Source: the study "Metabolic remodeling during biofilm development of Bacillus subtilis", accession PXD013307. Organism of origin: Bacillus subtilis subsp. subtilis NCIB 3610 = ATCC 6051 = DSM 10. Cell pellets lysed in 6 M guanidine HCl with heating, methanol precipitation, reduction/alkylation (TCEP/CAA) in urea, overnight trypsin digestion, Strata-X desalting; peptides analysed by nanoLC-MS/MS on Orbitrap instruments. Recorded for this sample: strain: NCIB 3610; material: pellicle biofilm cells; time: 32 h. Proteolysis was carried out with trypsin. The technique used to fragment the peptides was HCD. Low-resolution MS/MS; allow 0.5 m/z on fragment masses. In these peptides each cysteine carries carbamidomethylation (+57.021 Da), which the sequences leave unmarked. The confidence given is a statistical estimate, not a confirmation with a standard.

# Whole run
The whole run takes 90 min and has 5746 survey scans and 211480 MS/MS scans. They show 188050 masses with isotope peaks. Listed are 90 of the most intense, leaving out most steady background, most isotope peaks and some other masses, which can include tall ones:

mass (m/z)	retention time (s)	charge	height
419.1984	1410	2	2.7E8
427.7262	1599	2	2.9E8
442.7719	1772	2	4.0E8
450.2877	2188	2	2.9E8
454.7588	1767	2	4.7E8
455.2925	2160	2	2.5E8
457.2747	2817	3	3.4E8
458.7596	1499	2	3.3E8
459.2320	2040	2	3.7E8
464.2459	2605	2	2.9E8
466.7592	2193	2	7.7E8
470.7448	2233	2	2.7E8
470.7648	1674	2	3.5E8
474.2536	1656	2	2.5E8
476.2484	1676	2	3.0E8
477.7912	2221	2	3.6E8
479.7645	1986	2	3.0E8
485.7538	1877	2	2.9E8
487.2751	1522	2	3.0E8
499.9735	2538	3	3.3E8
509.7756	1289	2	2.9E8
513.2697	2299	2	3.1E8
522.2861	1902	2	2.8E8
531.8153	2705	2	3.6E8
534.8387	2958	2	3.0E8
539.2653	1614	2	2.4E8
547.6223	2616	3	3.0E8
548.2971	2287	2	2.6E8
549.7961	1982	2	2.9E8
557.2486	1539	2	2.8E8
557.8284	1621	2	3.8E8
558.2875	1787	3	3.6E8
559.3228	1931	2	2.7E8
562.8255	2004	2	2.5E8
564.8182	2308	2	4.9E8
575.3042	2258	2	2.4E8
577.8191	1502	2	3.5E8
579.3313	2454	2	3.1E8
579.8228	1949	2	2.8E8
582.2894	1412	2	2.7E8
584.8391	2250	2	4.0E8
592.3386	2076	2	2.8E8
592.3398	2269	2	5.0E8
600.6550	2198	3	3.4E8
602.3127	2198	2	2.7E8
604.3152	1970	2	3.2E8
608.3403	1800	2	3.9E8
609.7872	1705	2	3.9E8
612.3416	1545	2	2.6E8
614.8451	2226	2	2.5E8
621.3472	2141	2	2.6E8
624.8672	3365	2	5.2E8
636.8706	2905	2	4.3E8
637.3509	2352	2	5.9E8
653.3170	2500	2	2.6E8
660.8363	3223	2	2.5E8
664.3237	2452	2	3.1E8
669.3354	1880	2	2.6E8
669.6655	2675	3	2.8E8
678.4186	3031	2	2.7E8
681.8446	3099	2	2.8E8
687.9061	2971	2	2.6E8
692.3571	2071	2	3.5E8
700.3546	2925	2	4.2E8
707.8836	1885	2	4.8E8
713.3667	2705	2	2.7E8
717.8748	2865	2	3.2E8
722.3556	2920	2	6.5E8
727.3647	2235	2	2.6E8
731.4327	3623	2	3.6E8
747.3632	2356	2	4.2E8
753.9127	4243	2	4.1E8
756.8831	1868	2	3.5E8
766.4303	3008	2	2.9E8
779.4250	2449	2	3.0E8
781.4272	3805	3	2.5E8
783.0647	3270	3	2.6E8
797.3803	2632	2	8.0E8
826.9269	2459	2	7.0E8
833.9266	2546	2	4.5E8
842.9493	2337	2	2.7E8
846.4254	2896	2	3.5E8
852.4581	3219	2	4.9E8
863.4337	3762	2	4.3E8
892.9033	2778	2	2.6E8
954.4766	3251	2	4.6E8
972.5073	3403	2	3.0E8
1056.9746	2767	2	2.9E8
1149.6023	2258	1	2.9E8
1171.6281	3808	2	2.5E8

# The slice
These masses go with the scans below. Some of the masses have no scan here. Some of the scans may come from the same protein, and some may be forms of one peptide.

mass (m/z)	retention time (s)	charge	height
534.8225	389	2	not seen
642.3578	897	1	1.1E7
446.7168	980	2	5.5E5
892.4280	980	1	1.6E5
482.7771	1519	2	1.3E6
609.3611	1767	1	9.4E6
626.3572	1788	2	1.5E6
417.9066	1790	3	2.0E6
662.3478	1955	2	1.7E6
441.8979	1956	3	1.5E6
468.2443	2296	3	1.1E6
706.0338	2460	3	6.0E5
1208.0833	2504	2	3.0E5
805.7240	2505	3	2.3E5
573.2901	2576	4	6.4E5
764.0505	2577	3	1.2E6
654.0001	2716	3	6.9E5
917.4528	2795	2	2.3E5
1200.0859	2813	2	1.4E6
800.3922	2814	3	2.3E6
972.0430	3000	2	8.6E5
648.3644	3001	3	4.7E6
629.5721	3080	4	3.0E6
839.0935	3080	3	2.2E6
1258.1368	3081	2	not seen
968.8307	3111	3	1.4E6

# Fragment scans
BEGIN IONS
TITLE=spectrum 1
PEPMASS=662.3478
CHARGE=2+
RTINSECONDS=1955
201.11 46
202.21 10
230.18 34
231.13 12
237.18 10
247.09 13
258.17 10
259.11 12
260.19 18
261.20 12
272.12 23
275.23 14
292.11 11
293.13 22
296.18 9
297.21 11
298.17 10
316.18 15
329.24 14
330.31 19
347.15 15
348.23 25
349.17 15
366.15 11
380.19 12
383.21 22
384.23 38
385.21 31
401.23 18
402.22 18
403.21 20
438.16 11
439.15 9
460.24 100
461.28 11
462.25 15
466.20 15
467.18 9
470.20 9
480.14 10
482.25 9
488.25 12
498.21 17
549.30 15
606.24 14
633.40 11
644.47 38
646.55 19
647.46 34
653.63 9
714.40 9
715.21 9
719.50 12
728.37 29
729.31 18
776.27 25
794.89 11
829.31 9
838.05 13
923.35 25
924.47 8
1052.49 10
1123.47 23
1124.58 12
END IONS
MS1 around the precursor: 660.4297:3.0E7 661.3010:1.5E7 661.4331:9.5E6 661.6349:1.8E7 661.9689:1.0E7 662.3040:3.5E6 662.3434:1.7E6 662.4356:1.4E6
Annotated peaks: 275.23 is y2 +KK, 606.24 is y5 +SED, 719.50 is y6 +L, 776.27 is y7 +G, 923.35 is y8 +F, 462.25 is y8++, 1052.49 is y9 +E, 1123.47 is y10 +A, 201.11 is b2 +SL, 272.12 is b3 +A, 401.23 is b4 +E, 258.17 is y2-NH3, 383.21 is b4-H2O, 924.47 is y8 iso1, 1124.58 is y10 iso1
Top candidate: SLAEFGLSEDKK
How sure: good, 90%
Protein: UDP-N-acetylglucosamine--N-acetylmuramyl-(pentapeptide) pyrophosphoryl-undecaprenol N-acetylglucosamine transferase (murG, P37585)

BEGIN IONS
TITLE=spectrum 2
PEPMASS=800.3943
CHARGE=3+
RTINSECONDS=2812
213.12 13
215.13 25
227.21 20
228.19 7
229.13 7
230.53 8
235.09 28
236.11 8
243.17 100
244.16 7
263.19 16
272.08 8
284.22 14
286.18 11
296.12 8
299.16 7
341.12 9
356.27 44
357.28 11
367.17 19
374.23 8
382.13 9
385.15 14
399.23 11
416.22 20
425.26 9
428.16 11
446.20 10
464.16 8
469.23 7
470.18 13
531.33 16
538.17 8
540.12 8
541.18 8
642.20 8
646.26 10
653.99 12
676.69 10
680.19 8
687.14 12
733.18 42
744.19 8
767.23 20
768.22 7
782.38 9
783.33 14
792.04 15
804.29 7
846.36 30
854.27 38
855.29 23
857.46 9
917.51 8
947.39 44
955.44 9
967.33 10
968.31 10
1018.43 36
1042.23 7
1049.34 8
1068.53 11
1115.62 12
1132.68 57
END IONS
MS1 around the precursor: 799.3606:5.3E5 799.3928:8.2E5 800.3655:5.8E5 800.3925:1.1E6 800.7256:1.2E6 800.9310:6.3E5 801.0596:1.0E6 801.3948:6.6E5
Annotated peaks: 464.16 is y4, 680.19 is y6 +SE, 767.23 is y7 +S, 854.27 is y8 +S, 967.33 is y9 +I, 1068.53 is y10 +T, 676.69 is y13++ +PDA, 227.21 is b2 +IL, 804.29 is b7, 917.51 is b8 +L, 446.20 is y4-H2O, 768.22 is y7 iso1, 855.29 is y8 iso1
Top candidate: ILYANTQLMPDATISSSETGMR
How sure: good, 90%
Protein: DNA integrity scanning protein DisA (disA, P37573)

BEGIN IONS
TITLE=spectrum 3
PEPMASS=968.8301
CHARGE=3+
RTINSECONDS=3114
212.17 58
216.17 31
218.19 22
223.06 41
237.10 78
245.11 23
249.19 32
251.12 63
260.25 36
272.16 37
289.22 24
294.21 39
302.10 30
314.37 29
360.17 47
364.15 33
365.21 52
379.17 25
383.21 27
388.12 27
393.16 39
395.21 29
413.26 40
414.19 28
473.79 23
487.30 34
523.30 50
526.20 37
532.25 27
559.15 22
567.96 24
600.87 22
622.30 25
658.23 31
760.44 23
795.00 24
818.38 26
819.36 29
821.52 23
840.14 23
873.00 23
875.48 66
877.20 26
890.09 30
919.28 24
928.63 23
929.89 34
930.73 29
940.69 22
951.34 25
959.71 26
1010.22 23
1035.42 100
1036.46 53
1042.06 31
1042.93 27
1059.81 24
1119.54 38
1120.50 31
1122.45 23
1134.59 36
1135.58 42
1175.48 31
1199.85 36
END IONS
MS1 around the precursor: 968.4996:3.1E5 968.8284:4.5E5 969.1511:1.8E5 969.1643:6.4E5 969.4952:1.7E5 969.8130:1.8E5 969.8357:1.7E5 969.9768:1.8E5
Annotated peaks: 218.19 is y2 +AK, 289.22 is y3 +A, 360.17 is y4 +A, 523.30 is y5 +Y, 622.30 is y6 +V, 818.38 is y8 +PV, 875.48 is y9 +G, 1035.42 is y10 +C, 1134.59 is y11 +V, 567.96 is y11++, 251.12 is b2 +SY, 364.15 is b3 +L, 526.20 is b9++, 1122.45 is b10 +A, 795.00 is b16-H2O++, 223.06 is a2, 1036.46 is y10 iso1
Top candidate: SYLAEFKPDAVIGTGGYVCGPVVYAAAK as its M+1 isotope
How sure: good, 90%
Protein: UDP-N-acetylglucosamine--N-acetylmuramyl-(pentapeptide) pyrophosphoryl-undecaprenol N-acetylglucosamine transferase (murG, P37585)

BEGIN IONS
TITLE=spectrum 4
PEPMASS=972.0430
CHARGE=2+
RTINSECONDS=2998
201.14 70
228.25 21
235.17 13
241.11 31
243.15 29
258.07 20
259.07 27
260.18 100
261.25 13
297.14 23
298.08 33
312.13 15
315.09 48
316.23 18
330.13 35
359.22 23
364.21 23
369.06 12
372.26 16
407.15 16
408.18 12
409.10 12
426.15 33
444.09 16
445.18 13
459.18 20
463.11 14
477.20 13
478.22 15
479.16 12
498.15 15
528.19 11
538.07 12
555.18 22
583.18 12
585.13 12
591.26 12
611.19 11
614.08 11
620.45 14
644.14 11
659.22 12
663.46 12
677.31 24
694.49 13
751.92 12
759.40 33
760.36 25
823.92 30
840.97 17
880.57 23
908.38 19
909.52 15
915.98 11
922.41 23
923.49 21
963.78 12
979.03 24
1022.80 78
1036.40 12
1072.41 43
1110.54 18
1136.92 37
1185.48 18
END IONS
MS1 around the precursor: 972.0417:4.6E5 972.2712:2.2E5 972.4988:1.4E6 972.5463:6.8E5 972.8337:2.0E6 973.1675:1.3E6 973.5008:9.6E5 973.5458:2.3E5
Annotated peaks: 260.18 is y2 +IK, 407.15 is y3 +F, 478.22 is y4 +A, 591.26 is y5 +L, 759.40 is y7 +PA, 922.41 is y8 +Y, 694.49 is y13++, 823.92 is y17++, 298.08 is b3 +IAI, 908.38 is b11, 243.15 is y2-NH3, 538.07 is b7-H2O, 528.19 is a7
Top candidate: IAISGGGTGGHIYPALAFIK
How sure: firm, 99%
Protein: UDP-N-acetylglucosamine--N-acetylmuramyl-(pentapeptide) pyrophosphoryl-undecaprenol N-acetylglucosamine transferase (murG, P37585)

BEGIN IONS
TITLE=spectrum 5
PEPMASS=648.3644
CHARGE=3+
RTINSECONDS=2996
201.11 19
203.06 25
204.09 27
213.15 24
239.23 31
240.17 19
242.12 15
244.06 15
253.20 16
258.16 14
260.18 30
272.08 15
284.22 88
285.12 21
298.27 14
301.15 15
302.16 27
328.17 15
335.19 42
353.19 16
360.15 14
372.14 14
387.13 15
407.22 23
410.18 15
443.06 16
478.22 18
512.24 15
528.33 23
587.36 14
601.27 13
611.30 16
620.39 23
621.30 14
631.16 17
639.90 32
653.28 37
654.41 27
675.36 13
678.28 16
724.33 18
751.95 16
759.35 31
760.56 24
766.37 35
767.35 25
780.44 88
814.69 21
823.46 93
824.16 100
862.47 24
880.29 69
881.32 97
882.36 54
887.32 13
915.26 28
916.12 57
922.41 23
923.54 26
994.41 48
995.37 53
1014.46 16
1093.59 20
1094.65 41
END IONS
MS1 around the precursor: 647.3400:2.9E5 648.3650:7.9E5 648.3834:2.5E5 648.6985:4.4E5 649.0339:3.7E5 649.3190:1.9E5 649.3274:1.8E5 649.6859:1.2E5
Same neutral mass as scan 4, at another charge and at about the same time. Shared peaks include scan 4's b3, y2, y3, y4, y7, y8 and y17++.
Annotated peaks: 260.18 is y2 +IK, 407.22 is y3 +F, 204.09 is y3++, 478.22 is y4 +A, 759.35 is y7 +PAL, 922.41 is y8 +Y, 823.46 is y17++, 880.29 is y18++ +I, 298.27 is b3 +IAI, 242.12 is y2-H2O, 528.33 is a7
Top candidate: IAISGGGTGGHIYPALAFIK
How sure: good, 90%
Protein: UDP-N-acetylglucosamine--N-acetylmuramyl-(pentapeptide) pyrophosphoryl-undecaprenol N-acetylglucosamine transferase (murG, P37585)

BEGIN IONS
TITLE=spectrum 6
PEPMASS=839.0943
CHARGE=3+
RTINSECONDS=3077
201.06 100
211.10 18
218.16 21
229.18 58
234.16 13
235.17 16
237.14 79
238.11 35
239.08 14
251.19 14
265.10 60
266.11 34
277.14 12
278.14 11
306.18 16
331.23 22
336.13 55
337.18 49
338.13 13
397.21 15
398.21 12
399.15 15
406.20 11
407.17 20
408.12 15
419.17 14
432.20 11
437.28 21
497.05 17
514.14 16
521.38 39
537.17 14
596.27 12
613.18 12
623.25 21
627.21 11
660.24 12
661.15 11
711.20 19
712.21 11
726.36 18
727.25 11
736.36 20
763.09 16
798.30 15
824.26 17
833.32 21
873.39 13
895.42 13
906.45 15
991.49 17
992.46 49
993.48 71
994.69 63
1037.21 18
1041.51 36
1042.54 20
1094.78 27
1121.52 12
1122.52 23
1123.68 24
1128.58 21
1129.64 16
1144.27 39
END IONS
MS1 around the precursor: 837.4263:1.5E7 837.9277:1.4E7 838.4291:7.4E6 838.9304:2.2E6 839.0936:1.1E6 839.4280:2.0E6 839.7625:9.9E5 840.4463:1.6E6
Annotated peaks: 218.16 is y2 +AK, 331.23 is y3 +L, 623.25 is y5 +YE, 736.36 is y6 +L, 873.39 is y7 +H, 437.28 is y7++, 1041.51 is y9 +PA, 1128.58 is y10 +S, 906.45 is y16++, 1037.21 is y19++ +GGF, 1094.78 is y20++ +D, 1144.27 is y21++ +V, 229.18 is b2 +EV, 211.10 is b2-H2O, 201.06 is a2, 521.38 is y14+++ or y9++, 833.32 is precursor-H2O+++, 1042.54 is y9 iso1, 1129.64 is y10 iso1
Top candidate: EVVDGGFHINTAFSPAHLYELAK
How sure: firm, 99%
Protein: DNA integrity scanning protein DisA (disA, P37573)

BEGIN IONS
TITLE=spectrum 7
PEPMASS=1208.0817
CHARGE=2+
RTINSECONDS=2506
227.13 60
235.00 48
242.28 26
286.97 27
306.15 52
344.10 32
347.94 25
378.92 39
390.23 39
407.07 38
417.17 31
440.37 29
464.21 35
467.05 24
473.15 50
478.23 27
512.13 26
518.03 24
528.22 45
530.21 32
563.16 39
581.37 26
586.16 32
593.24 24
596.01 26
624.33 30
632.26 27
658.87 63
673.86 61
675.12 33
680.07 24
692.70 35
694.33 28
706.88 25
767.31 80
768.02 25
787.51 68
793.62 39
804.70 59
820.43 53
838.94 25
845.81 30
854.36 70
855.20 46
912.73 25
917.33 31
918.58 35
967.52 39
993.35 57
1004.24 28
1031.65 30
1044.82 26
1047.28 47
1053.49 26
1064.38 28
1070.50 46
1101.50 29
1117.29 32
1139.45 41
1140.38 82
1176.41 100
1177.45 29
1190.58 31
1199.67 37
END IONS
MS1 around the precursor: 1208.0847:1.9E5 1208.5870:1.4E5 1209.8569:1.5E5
Against scan 2, the neutral mass is about 15.99 Da heavier. Recurring here: that scan's b2, y4, y7, y8 and y9.
Annotated peaks: 306.15 is y2 +MR, 464.21 is y4 +TG, 593.24 is y5 +E, 767.31 is y7 +SS, 854.36 is y8 +S, 967.52 is y9 +I, 1139.45 is y11 +AT, 227.13 is b2 +IL, 390.23 is b3 +Y, 855.20 is y8 iso1
Top candidate: ILYANTQLM(+15.99)PDATISSSETGMR
How sure: firm, 99%
Protein: DNA integrity scanning protein DisA (disA, P37573)

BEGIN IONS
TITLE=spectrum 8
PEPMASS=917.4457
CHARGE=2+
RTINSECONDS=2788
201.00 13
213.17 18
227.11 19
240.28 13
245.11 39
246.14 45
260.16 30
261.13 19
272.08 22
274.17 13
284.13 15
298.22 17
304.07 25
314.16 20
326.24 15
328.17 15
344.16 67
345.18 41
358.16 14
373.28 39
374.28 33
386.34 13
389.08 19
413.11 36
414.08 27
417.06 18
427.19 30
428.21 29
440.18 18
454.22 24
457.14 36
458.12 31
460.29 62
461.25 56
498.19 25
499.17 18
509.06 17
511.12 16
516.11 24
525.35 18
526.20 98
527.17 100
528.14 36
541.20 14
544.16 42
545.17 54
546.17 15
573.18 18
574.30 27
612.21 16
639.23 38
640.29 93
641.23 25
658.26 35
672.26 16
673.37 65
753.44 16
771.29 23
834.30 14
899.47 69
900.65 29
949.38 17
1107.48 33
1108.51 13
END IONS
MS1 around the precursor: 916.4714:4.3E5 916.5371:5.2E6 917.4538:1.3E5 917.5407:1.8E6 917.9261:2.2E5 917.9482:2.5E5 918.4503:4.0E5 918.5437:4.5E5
Annotated peaks: none
Top candidate: no peptide assigned

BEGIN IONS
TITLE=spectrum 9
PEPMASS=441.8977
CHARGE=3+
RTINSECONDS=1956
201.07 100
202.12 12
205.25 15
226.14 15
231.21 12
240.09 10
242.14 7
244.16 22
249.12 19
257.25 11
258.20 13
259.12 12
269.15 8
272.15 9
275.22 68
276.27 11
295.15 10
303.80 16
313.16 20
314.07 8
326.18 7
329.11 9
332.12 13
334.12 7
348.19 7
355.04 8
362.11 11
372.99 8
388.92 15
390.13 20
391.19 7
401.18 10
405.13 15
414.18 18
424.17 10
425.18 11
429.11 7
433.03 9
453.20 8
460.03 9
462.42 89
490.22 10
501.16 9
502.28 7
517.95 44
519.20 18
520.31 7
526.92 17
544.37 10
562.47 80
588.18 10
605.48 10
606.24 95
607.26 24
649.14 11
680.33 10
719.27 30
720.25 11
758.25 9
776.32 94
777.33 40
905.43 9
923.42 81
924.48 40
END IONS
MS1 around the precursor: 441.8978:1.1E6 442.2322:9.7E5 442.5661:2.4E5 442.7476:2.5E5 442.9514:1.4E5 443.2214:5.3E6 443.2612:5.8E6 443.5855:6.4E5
The same neutral mass as scan 1, in a different charge state and at about the same time. Shared peaks include that scan's b3, b4, y2, y5, y6, y7, y8 and y8++.
Annotated peaks: 275.22 is y2 +KK, 390.13 is y3 +D, 519.20 is y4 +E, 606.24 is y5 +S, 719.27 is y6 +L, 776.32 is y7 +G, 388.92 is y7++, 923.42 is y8 +F, 462.42 is y8++, 526.92 is y9++ +E, 562.47 is y10++ +A, 201.07 is b2 +SL, 272.15 is b3 +A, 401.18 is b4 +E, 501.16 is y4-H2O, 588.18 is y5-H2O, 453.20 is y8-H2O++, 244.16 is a3, 391.19 is y3 iso1, 520.31 is y4 iso1, 607.26 is y5 iso1, 720.25 is y6 iso1, 777.33 is y7 iso1, 924.48 is y8 iso1
Top candidate: SLAEFGLSEDKK
How sure: firm, 99%
Protein: UDP-N-acetylglucosamine--N-acetylmuramyl-(pentapeptide) pyrophosphoryl-undecaprenol N-acetylglucosamine transferase (murG, P37585)

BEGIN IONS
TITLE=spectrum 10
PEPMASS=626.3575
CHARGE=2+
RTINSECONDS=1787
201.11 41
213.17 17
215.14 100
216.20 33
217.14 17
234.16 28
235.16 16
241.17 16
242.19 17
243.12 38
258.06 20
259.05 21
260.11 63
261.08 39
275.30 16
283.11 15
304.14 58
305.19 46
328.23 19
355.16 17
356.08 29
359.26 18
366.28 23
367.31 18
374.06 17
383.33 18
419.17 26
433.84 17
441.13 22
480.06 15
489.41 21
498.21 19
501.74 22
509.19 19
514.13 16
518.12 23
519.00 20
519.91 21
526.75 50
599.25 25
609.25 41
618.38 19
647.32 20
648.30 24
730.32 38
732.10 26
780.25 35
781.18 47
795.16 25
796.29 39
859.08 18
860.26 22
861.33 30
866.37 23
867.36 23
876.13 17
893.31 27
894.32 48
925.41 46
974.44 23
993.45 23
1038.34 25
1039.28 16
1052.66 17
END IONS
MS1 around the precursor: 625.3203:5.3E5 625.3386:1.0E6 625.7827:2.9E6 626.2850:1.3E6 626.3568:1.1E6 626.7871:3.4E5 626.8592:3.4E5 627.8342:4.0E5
Annotated peaks: 260.11 is y2 +LK, 359.26 is y3 +V, 866.37 is y8, 433.84 is y8++, 526.75 is y10++ +GQ, 201.11 is b2 +SL, 258.06 is b3 +G, 780.25 is b8, 893.31 is b9 +I, 242.19 is y2-H2O, 974.44 is b10-H2O
Top candidate: SLGQHDAAIVLK
How sure: firm, 99%
Protein: UDP-N-acetylglucosamine--N-acetylmuramyl-(pentapeptide) pyrophosphoryl-undecaprenol N-acetylglucosamine transferase (murG, P37585)

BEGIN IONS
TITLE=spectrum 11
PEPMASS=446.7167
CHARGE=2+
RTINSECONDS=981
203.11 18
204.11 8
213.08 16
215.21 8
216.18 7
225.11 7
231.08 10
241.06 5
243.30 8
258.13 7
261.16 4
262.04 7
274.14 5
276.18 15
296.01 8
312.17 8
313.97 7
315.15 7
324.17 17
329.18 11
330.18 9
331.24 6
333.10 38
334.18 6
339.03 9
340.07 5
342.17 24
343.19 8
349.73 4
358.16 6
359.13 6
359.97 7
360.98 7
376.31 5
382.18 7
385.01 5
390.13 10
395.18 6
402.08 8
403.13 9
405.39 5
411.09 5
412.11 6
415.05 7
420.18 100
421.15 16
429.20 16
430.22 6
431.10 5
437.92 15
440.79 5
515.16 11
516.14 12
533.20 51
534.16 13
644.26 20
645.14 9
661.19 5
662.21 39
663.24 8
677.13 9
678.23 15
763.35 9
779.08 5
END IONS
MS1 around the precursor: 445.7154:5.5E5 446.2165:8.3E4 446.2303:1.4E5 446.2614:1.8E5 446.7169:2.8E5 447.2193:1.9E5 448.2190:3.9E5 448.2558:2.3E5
Annotated peaks: 276.18 is y2 +EK, 333.10 is y3 +G, 420.18 is y4 +S, 533.20 is y5 +L, 662.21 is y6 +E, 763.35 is y7 +T, 382.18 is y7++, 231.08 is b2 +ET, 403.13 is y4-NH3, 644.26 is y6-H2O, 213.08 is b2-H2O, 342.17 is b3-H2O, 203.11 is a2, 437.92 is precursor-H2O++, 421.15 is y4 iso1, 534.16 is y5 iso1, 645.14 is y6-H2O iso1, 663.24 is y6 iso1
Top candidate: ETELSGEK
How sure: firm, 99%
Protein: UDP-N-acetylglucosamine--N-acetylmuramyl-(pentapeptide) pyrophosphoryl-undecaprenol N-acetylglucosamine transferase (murG, P37585)

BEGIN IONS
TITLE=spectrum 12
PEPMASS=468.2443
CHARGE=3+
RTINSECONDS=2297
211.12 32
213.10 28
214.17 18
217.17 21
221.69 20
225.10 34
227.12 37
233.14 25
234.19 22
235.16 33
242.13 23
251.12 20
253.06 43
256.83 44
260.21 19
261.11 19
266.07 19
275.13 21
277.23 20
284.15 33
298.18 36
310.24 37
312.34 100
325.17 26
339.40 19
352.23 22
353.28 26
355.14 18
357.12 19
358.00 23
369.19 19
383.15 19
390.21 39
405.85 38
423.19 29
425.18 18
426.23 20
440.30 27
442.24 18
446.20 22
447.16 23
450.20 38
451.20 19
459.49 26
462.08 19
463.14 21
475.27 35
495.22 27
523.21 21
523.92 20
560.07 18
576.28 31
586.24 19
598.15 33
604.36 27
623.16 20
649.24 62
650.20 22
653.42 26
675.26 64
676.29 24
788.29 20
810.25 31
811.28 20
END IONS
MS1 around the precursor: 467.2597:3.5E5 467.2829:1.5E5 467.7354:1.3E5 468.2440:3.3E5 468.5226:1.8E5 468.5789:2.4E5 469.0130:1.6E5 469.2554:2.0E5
Annotated peaks: 260.21 is y2 +LK, 423.19 is y3 +Y, 649.24 is y5 +PE, 325.17 is y5++, 523.21 is y8++ +HQM, 653.42 is y10++ +FL, 495.22 is b4, 623.16 is b5 +Q, 312.34 is b5++, 426.23 is b7++ +MP, 242.13 is y2-H2O, 217.17 is a2, 650.20 is y5 iso1
Top candidate: PFLHQMPEYLK
How sure: firm, 99%
Protein: UDP-N-acetylglucosamine--N-acetylmuramyl-(pentapeptide) pyrophosphoryl-undecaprenol N-acetylglucosamine transferase (murG, P37585)

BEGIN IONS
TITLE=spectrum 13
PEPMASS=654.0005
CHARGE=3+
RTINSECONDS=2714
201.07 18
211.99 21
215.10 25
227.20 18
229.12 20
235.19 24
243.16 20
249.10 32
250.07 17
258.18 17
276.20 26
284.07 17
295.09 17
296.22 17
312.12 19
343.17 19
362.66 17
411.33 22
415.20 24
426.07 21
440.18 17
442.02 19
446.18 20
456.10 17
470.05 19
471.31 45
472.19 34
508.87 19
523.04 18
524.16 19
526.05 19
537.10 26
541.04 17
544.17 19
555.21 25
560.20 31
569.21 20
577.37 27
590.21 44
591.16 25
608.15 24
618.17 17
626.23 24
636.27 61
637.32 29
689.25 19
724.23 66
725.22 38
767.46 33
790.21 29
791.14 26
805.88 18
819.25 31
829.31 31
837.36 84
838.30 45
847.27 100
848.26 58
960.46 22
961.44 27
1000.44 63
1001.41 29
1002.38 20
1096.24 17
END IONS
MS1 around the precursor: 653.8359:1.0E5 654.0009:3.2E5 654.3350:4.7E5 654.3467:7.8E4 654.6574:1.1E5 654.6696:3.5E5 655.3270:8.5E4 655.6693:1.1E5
Annotated peaks: 276.20 is y2 +EK, 446.18 is y4 +GL, 560.20 is y5 +N, 689.25 is y6 +E, 790.21 is y7 +T, 847.27 is y8 +G, 960.46 is y9 +I, 235.19 is b2 +HP, 724.23 is b6, 362.66 is b6++, 837.36 is b7 +L, 1000.44 is b8 +Y, 636.27 is b11++ +IGT, 819.25 is b7-H2O, 725.22 is b6 iso1, 838.30 is b7 iso1, 848.26 is y8 iso1, 1001.41 is b8 iso1
Top candidate: HPNVEFLYIGTENGLEK
How sure: firm, 99%
Protein: UDP-N-acetylglucosamine--N-acetylmuramyl-(pentapeptide) pyrophosphoryl-undecaprenol N-acetylglucosamine transferase (murG, P37585)

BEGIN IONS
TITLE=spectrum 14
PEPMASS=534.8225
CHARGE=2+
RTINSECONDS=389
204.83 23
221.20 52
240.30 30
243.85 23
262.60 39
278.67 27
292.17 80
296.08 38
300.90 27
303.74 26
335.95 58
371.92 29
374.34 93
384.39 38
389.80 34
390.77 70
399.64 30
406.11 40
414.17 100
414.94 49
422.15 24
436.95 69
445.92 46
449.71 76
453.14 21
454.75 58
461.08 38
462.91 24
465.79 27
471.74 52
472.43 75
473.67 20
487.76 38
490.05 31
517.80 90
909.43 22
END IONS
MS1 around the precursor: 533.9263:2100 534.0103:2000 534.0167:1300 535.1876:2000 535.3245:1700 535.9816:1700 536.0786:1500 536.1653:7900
Annotated peaks: none
Top candidate: no confident match

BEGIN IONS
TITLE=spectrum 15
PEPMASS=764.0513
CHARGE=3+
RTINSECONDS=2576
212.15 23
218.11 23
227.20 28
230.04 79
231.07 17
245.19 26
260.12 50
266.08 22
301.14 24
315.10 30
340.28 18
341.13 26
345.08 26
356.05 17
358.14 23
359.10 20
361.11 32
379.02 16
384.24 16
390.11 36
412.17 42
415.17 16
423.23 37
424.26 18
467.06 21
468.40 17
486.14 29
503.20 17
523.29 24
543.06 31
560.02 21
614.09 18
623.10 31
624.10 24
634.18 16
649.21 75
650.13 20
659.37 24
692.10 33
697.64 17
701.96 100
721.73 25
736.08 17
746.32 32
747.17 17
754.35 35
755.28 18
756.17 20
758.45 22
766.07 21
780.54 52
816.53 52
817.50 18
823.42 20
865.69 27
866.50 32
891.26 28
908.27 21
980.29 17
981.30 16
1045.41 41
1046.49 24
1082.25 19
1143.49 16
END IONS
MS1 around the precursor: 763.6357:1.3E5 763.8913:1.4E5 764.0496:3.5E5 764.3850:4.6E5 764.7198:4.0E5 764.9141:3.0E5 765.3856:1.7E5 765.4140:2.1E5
Compared with scan 12, the neutral mass is about 887.42 Da heavier. Shared peaks include scan 12's y2, y3, y5 and y8++. Shifted by that mass, divided by the ion's charge: scan 12's b5++ to 756.17 (b14++ here).
Annotated peaks: 260.12 is y2 +LK, 423.23 is y3 +Y, 212.15 is y3++, 649.21 is y5 +PE, 780.54 is y6 +M, 908.27 is y7 +Q, 1045.41 is y8 +H, 523.29 is y8++, 701.96 is y11++ +PFL, 766.07 is y12++ +K, 816.53 is y13++ +T, 315.10 is b4, 623.10 is b12++, 692.10 is b13++ +H, 756.17 is b14++ +Q, 659.37 is b7 or y16+++, 650.13 is y5 iso1, 1046.49 is y8 iso1
Top candidate: GAADNMVTKPFLHQMPEYLK
How sure: firm, 99%
Protein: UDP-N-acetylglucosamine--N-acetylmuramyl-(pentapeptide) pyrophosphoryl-undecaprenol N-acetylglucosamine transferase (murG, P37585)

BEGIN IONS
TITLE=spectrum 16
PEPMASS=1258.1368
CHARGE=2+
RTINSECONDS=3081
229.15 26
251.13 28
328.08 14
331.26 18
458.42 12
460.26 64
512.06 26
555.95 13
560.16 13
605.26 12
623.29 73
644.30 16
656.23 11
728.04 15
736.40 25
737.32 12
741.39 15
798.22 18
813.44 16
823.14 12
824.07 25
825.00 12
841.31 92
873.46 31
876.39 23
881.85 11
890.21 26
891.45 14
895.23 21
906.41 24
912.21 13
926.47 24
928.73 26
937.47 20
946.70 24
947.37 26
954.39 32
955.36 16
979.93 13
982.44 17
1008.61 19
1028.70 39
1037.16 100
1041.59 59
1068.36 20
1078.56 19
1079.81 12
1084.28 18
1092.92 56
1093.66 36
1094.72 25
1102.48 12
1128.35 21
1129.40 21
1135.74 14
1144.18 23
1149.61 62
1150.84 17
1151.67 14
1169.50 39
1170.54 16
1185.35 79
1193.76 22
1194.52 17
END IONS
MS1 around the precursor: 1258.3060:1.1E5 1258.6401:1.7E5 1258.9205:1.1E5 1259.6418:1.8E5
Same neutral mass as scan 6, at another charge and at about the same time. Shared peaks include that scan's y3, y5, y6, y7, y9, y16++, y19++ and y21++.
Annotated peaks: 331.26 is y3 +LAK, 460.26 is y4 +E, 623.29 is y5 +Y, 736.40 is y6 +L, 873.46 is y7 +H, 1041.59 is y9 +PA, 906.41 is y16++, 1008.61 is y18++ +GF, 1037.16 is y19++ +G, 1144.18 is y21++ +VD, 1193.76 is y22++ +V, 229.15 is b2 +EV, 328.08 is b3 +V, 841.31 is b8, 954.39 is b9 +I, 1068.36 is b10 +N, 1169.50 is b11 +T, 1028.70 is b19++, 1092.92 is b20++ +E, 1149.61 is b21++ +L, 1185.35 is b22++ +A, 605.26 is y5-H2O, 926.47 is a9 or y8-H2O, 737.32 is y6 iso1, 955.36 is b9 iso1, 1170.54 is b11 iso1
Top candidate: EVVDGGFHINTAFSPAHLYELAK
How sure: firm, 99%
Protein: DNA integrity scanning protein DisA (disA, P37573)

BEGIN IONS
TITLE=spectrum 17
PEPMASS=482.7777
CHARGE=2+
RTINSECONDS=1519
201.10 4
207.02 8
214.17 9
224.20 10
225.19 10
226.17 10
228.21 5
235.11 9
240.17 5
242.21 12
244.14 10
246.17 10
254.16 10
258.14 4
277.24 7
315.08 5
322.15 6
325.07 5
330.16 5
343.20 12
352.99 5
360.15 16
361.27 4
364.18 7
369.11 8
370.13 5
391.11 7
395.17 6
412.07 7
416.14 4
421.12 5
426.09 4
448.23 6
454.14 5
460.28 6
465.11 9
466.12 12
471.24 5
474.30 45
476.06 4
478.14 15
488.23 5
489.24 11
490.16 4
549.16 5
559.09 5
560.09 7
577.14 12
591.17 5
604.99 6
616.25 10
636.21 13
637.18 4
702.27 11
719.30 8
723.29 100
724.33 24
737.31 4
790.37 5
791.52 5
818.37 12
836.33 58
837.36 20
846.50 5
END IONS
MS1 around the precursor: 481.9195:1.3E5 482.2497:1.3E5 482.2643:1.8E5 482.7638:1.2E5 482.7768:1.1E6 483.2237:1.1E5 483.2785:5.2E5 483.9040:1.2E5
Annotated peaks: 246.17 is y2 +VK, 360.15 is y3 +N, 489.24 is y4 +E, 636.21 is y5 +F, 723.29 is y6 +S, 836.33 is y7 +L, 242.21 is b2 +KL, 719.30 is b6, 818.37 is b7 +V, 228.21 is y2-H2O, 343.20 is y3-NH3, 471.24 is y4-H2O, 224.20 is b2-H2O, 702.27 is b6-NH3, 214.17 is a2, 448.23 is a4, 790.37 is a7, 361.27 is y3 iso1, 490.16 is y4 iso1, 637.18 is y5 iso1, 724.33 is y6 iso1, 837.36 is y7 iso1
Top candidate: KLSFENVK
How sure: firm, 99%
Protein: UDP-N-acetylglucosamine--N-acetylmuramyl-(pentapeptide) pyrophosphoryl-undecaprenol N-acetylglucosamine transferase (murG, P37585)

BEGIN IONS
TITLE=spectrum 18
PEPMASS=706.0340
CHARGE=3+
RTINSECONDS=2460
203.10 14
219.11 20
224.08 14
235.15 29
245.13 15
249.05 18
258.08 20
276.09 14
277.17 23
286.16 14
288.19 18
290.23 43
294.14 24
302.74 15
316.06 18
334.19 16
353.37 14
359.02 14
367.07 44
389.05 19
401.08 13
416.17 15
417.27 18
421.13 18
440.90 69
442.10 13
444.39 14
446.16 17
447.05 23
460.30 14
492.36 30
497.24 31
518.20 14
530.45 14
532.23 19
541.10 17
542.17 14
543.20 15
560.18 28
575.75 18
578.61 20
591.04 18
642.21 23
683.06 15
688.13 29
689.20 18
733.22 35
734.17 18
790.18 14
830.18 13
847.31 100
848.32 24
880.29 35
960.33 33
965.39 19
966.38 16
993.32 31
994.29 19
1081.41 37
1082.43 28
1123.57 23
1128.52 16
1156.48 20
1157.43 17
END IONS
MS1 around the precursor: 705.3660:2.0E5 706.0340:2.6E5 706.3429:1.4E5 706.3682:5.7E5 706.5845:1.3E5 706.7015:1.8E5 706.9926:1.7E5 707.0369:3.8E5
Relative to scan 13, the neutral mass is about 156.10 Da heavier. Recurring here: scan 13's y2, y4, y5, y7, y8 and y9. Shifted by that mass, divided by the ion's charge: scan 13's b6 to 880.29 (b7 here), b6++ to 440.90 (b7++ here), b7 to 993.32 (b8 here), b8 to 1156.48 (b9 here).
Annotated peaks: 276.09 is y2 +EK, 389.05 is y3 +L, 446.16 is y4 +G, 560.18 is y5 +N, 790.18 is y7 +TE, 847.31 is y8 +G, 960.33 is y9 +I, 1123.57 is y10 +Y, 294.14 is b2 +RH, 302.74 is b5++ +PNV, 733.22 is b6 +E, 367.07 is b6++, 880.29 is b7 +F, 440.90 is b7++, 993.32 is b8 +L, 497.24 is b8++, 1156.48 is b9 +Y, 578.61 is b9++, 258.08 is y2-H2O, 543.20 is y5-NH3, 734.17 is b6 iso1, 848.32 is y8 iso1, 994.29 is b8 iso1, 1157.43 is b9 iso1
Top candidate: RHPNVEFLYIGTENGLEK
How sure: firm, 99%
Protein: UDP-N-acetylglucosamine--N-acetylmuramyl-(pentapeptide) pyrophosphoryl-undecaprenol N-acetylglucosamine transferase (murG, P37585)

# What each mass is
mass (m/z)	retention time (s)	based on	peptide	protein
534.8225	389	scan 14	unknown	-
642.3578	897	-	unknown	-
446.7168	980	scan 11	ETELSGEK	murG
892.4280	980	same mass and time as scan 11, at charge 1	ETELSGEK	murG
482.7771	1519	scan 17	KLSFENVK	murG
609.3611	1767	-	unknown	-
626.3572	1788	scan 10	SLGQHDAAIVLK	murG
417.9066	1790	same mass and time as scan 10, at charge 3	SLGQHDAAIVLK	murG
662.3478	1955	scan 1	SLAEFGLSEDKK	murG
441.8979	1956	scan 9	SLAEFGLSEDKK	murG
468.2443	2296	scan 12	PFLHQMPEYLK	murG
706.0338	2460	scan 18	RHPNVEFLYIGTENGLEK	murG
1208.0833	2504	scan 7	ILYANTQLM(+15.99)PDATISSSETGMR	disA
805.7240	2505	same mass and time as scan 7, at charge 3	ILYANTQLM(+15.99)PDATISSSETGMR	disA
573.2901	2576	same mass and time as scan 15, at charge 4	GAADNMVTKPFLHQMPEYLK	murG
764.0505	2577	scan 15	GAADNMVTKPFLHQMPEYLK	murG
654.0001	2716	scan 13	HPNVEFLYIGTENGLEK	murG
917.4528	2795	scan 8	unknown	-
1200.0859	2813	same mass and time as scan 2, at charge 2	ILYANTQLMPDATISSSETGMR	disA
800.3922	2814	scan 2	ILYANTQLMPDATISSSETGMR	disA
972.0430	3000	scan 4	IAISGGGTGGHIYPALAFIK	murG
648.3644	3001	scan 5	IAISGGGTGGHIYPALAFIK	murG
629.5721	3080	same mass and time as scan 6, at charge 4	EVVDGGFHINTAFSPAHLYELAK	disA
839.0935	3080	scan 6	EVVDGGFHINTAFSPAHLYELAK	disA
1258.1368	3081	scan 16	EVVDGGFHINTAFSPAHLYELAK	disA
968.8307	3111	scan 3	SYLAEFKPDAVIGTGGYVCGPVVYAAAK as its M+1 isotope	murG

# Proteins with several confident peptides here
- Scans 1, 3, 4, 5, 9, 10, 11, 12, 13, 15, 17 and 18: 10 peptides of UDP-N-acetylglucosamine--N-acetylmuramyl-(pentapeptide) pyrophosphoryl-undecaprenol N-acetylglucosamine transferase (murG, P37585). These scans cover residues 3-22, 27-44, 65-72, 86-113, 176-187, 239-258 and 301-320 of its 363 residues.
- Scans 2, 6, 7 and 16: 2 peptides of DNA integrity scanning protein DisA (disA, P37573). These scans cover residues 53-75 and 89-110 of its 360 residues.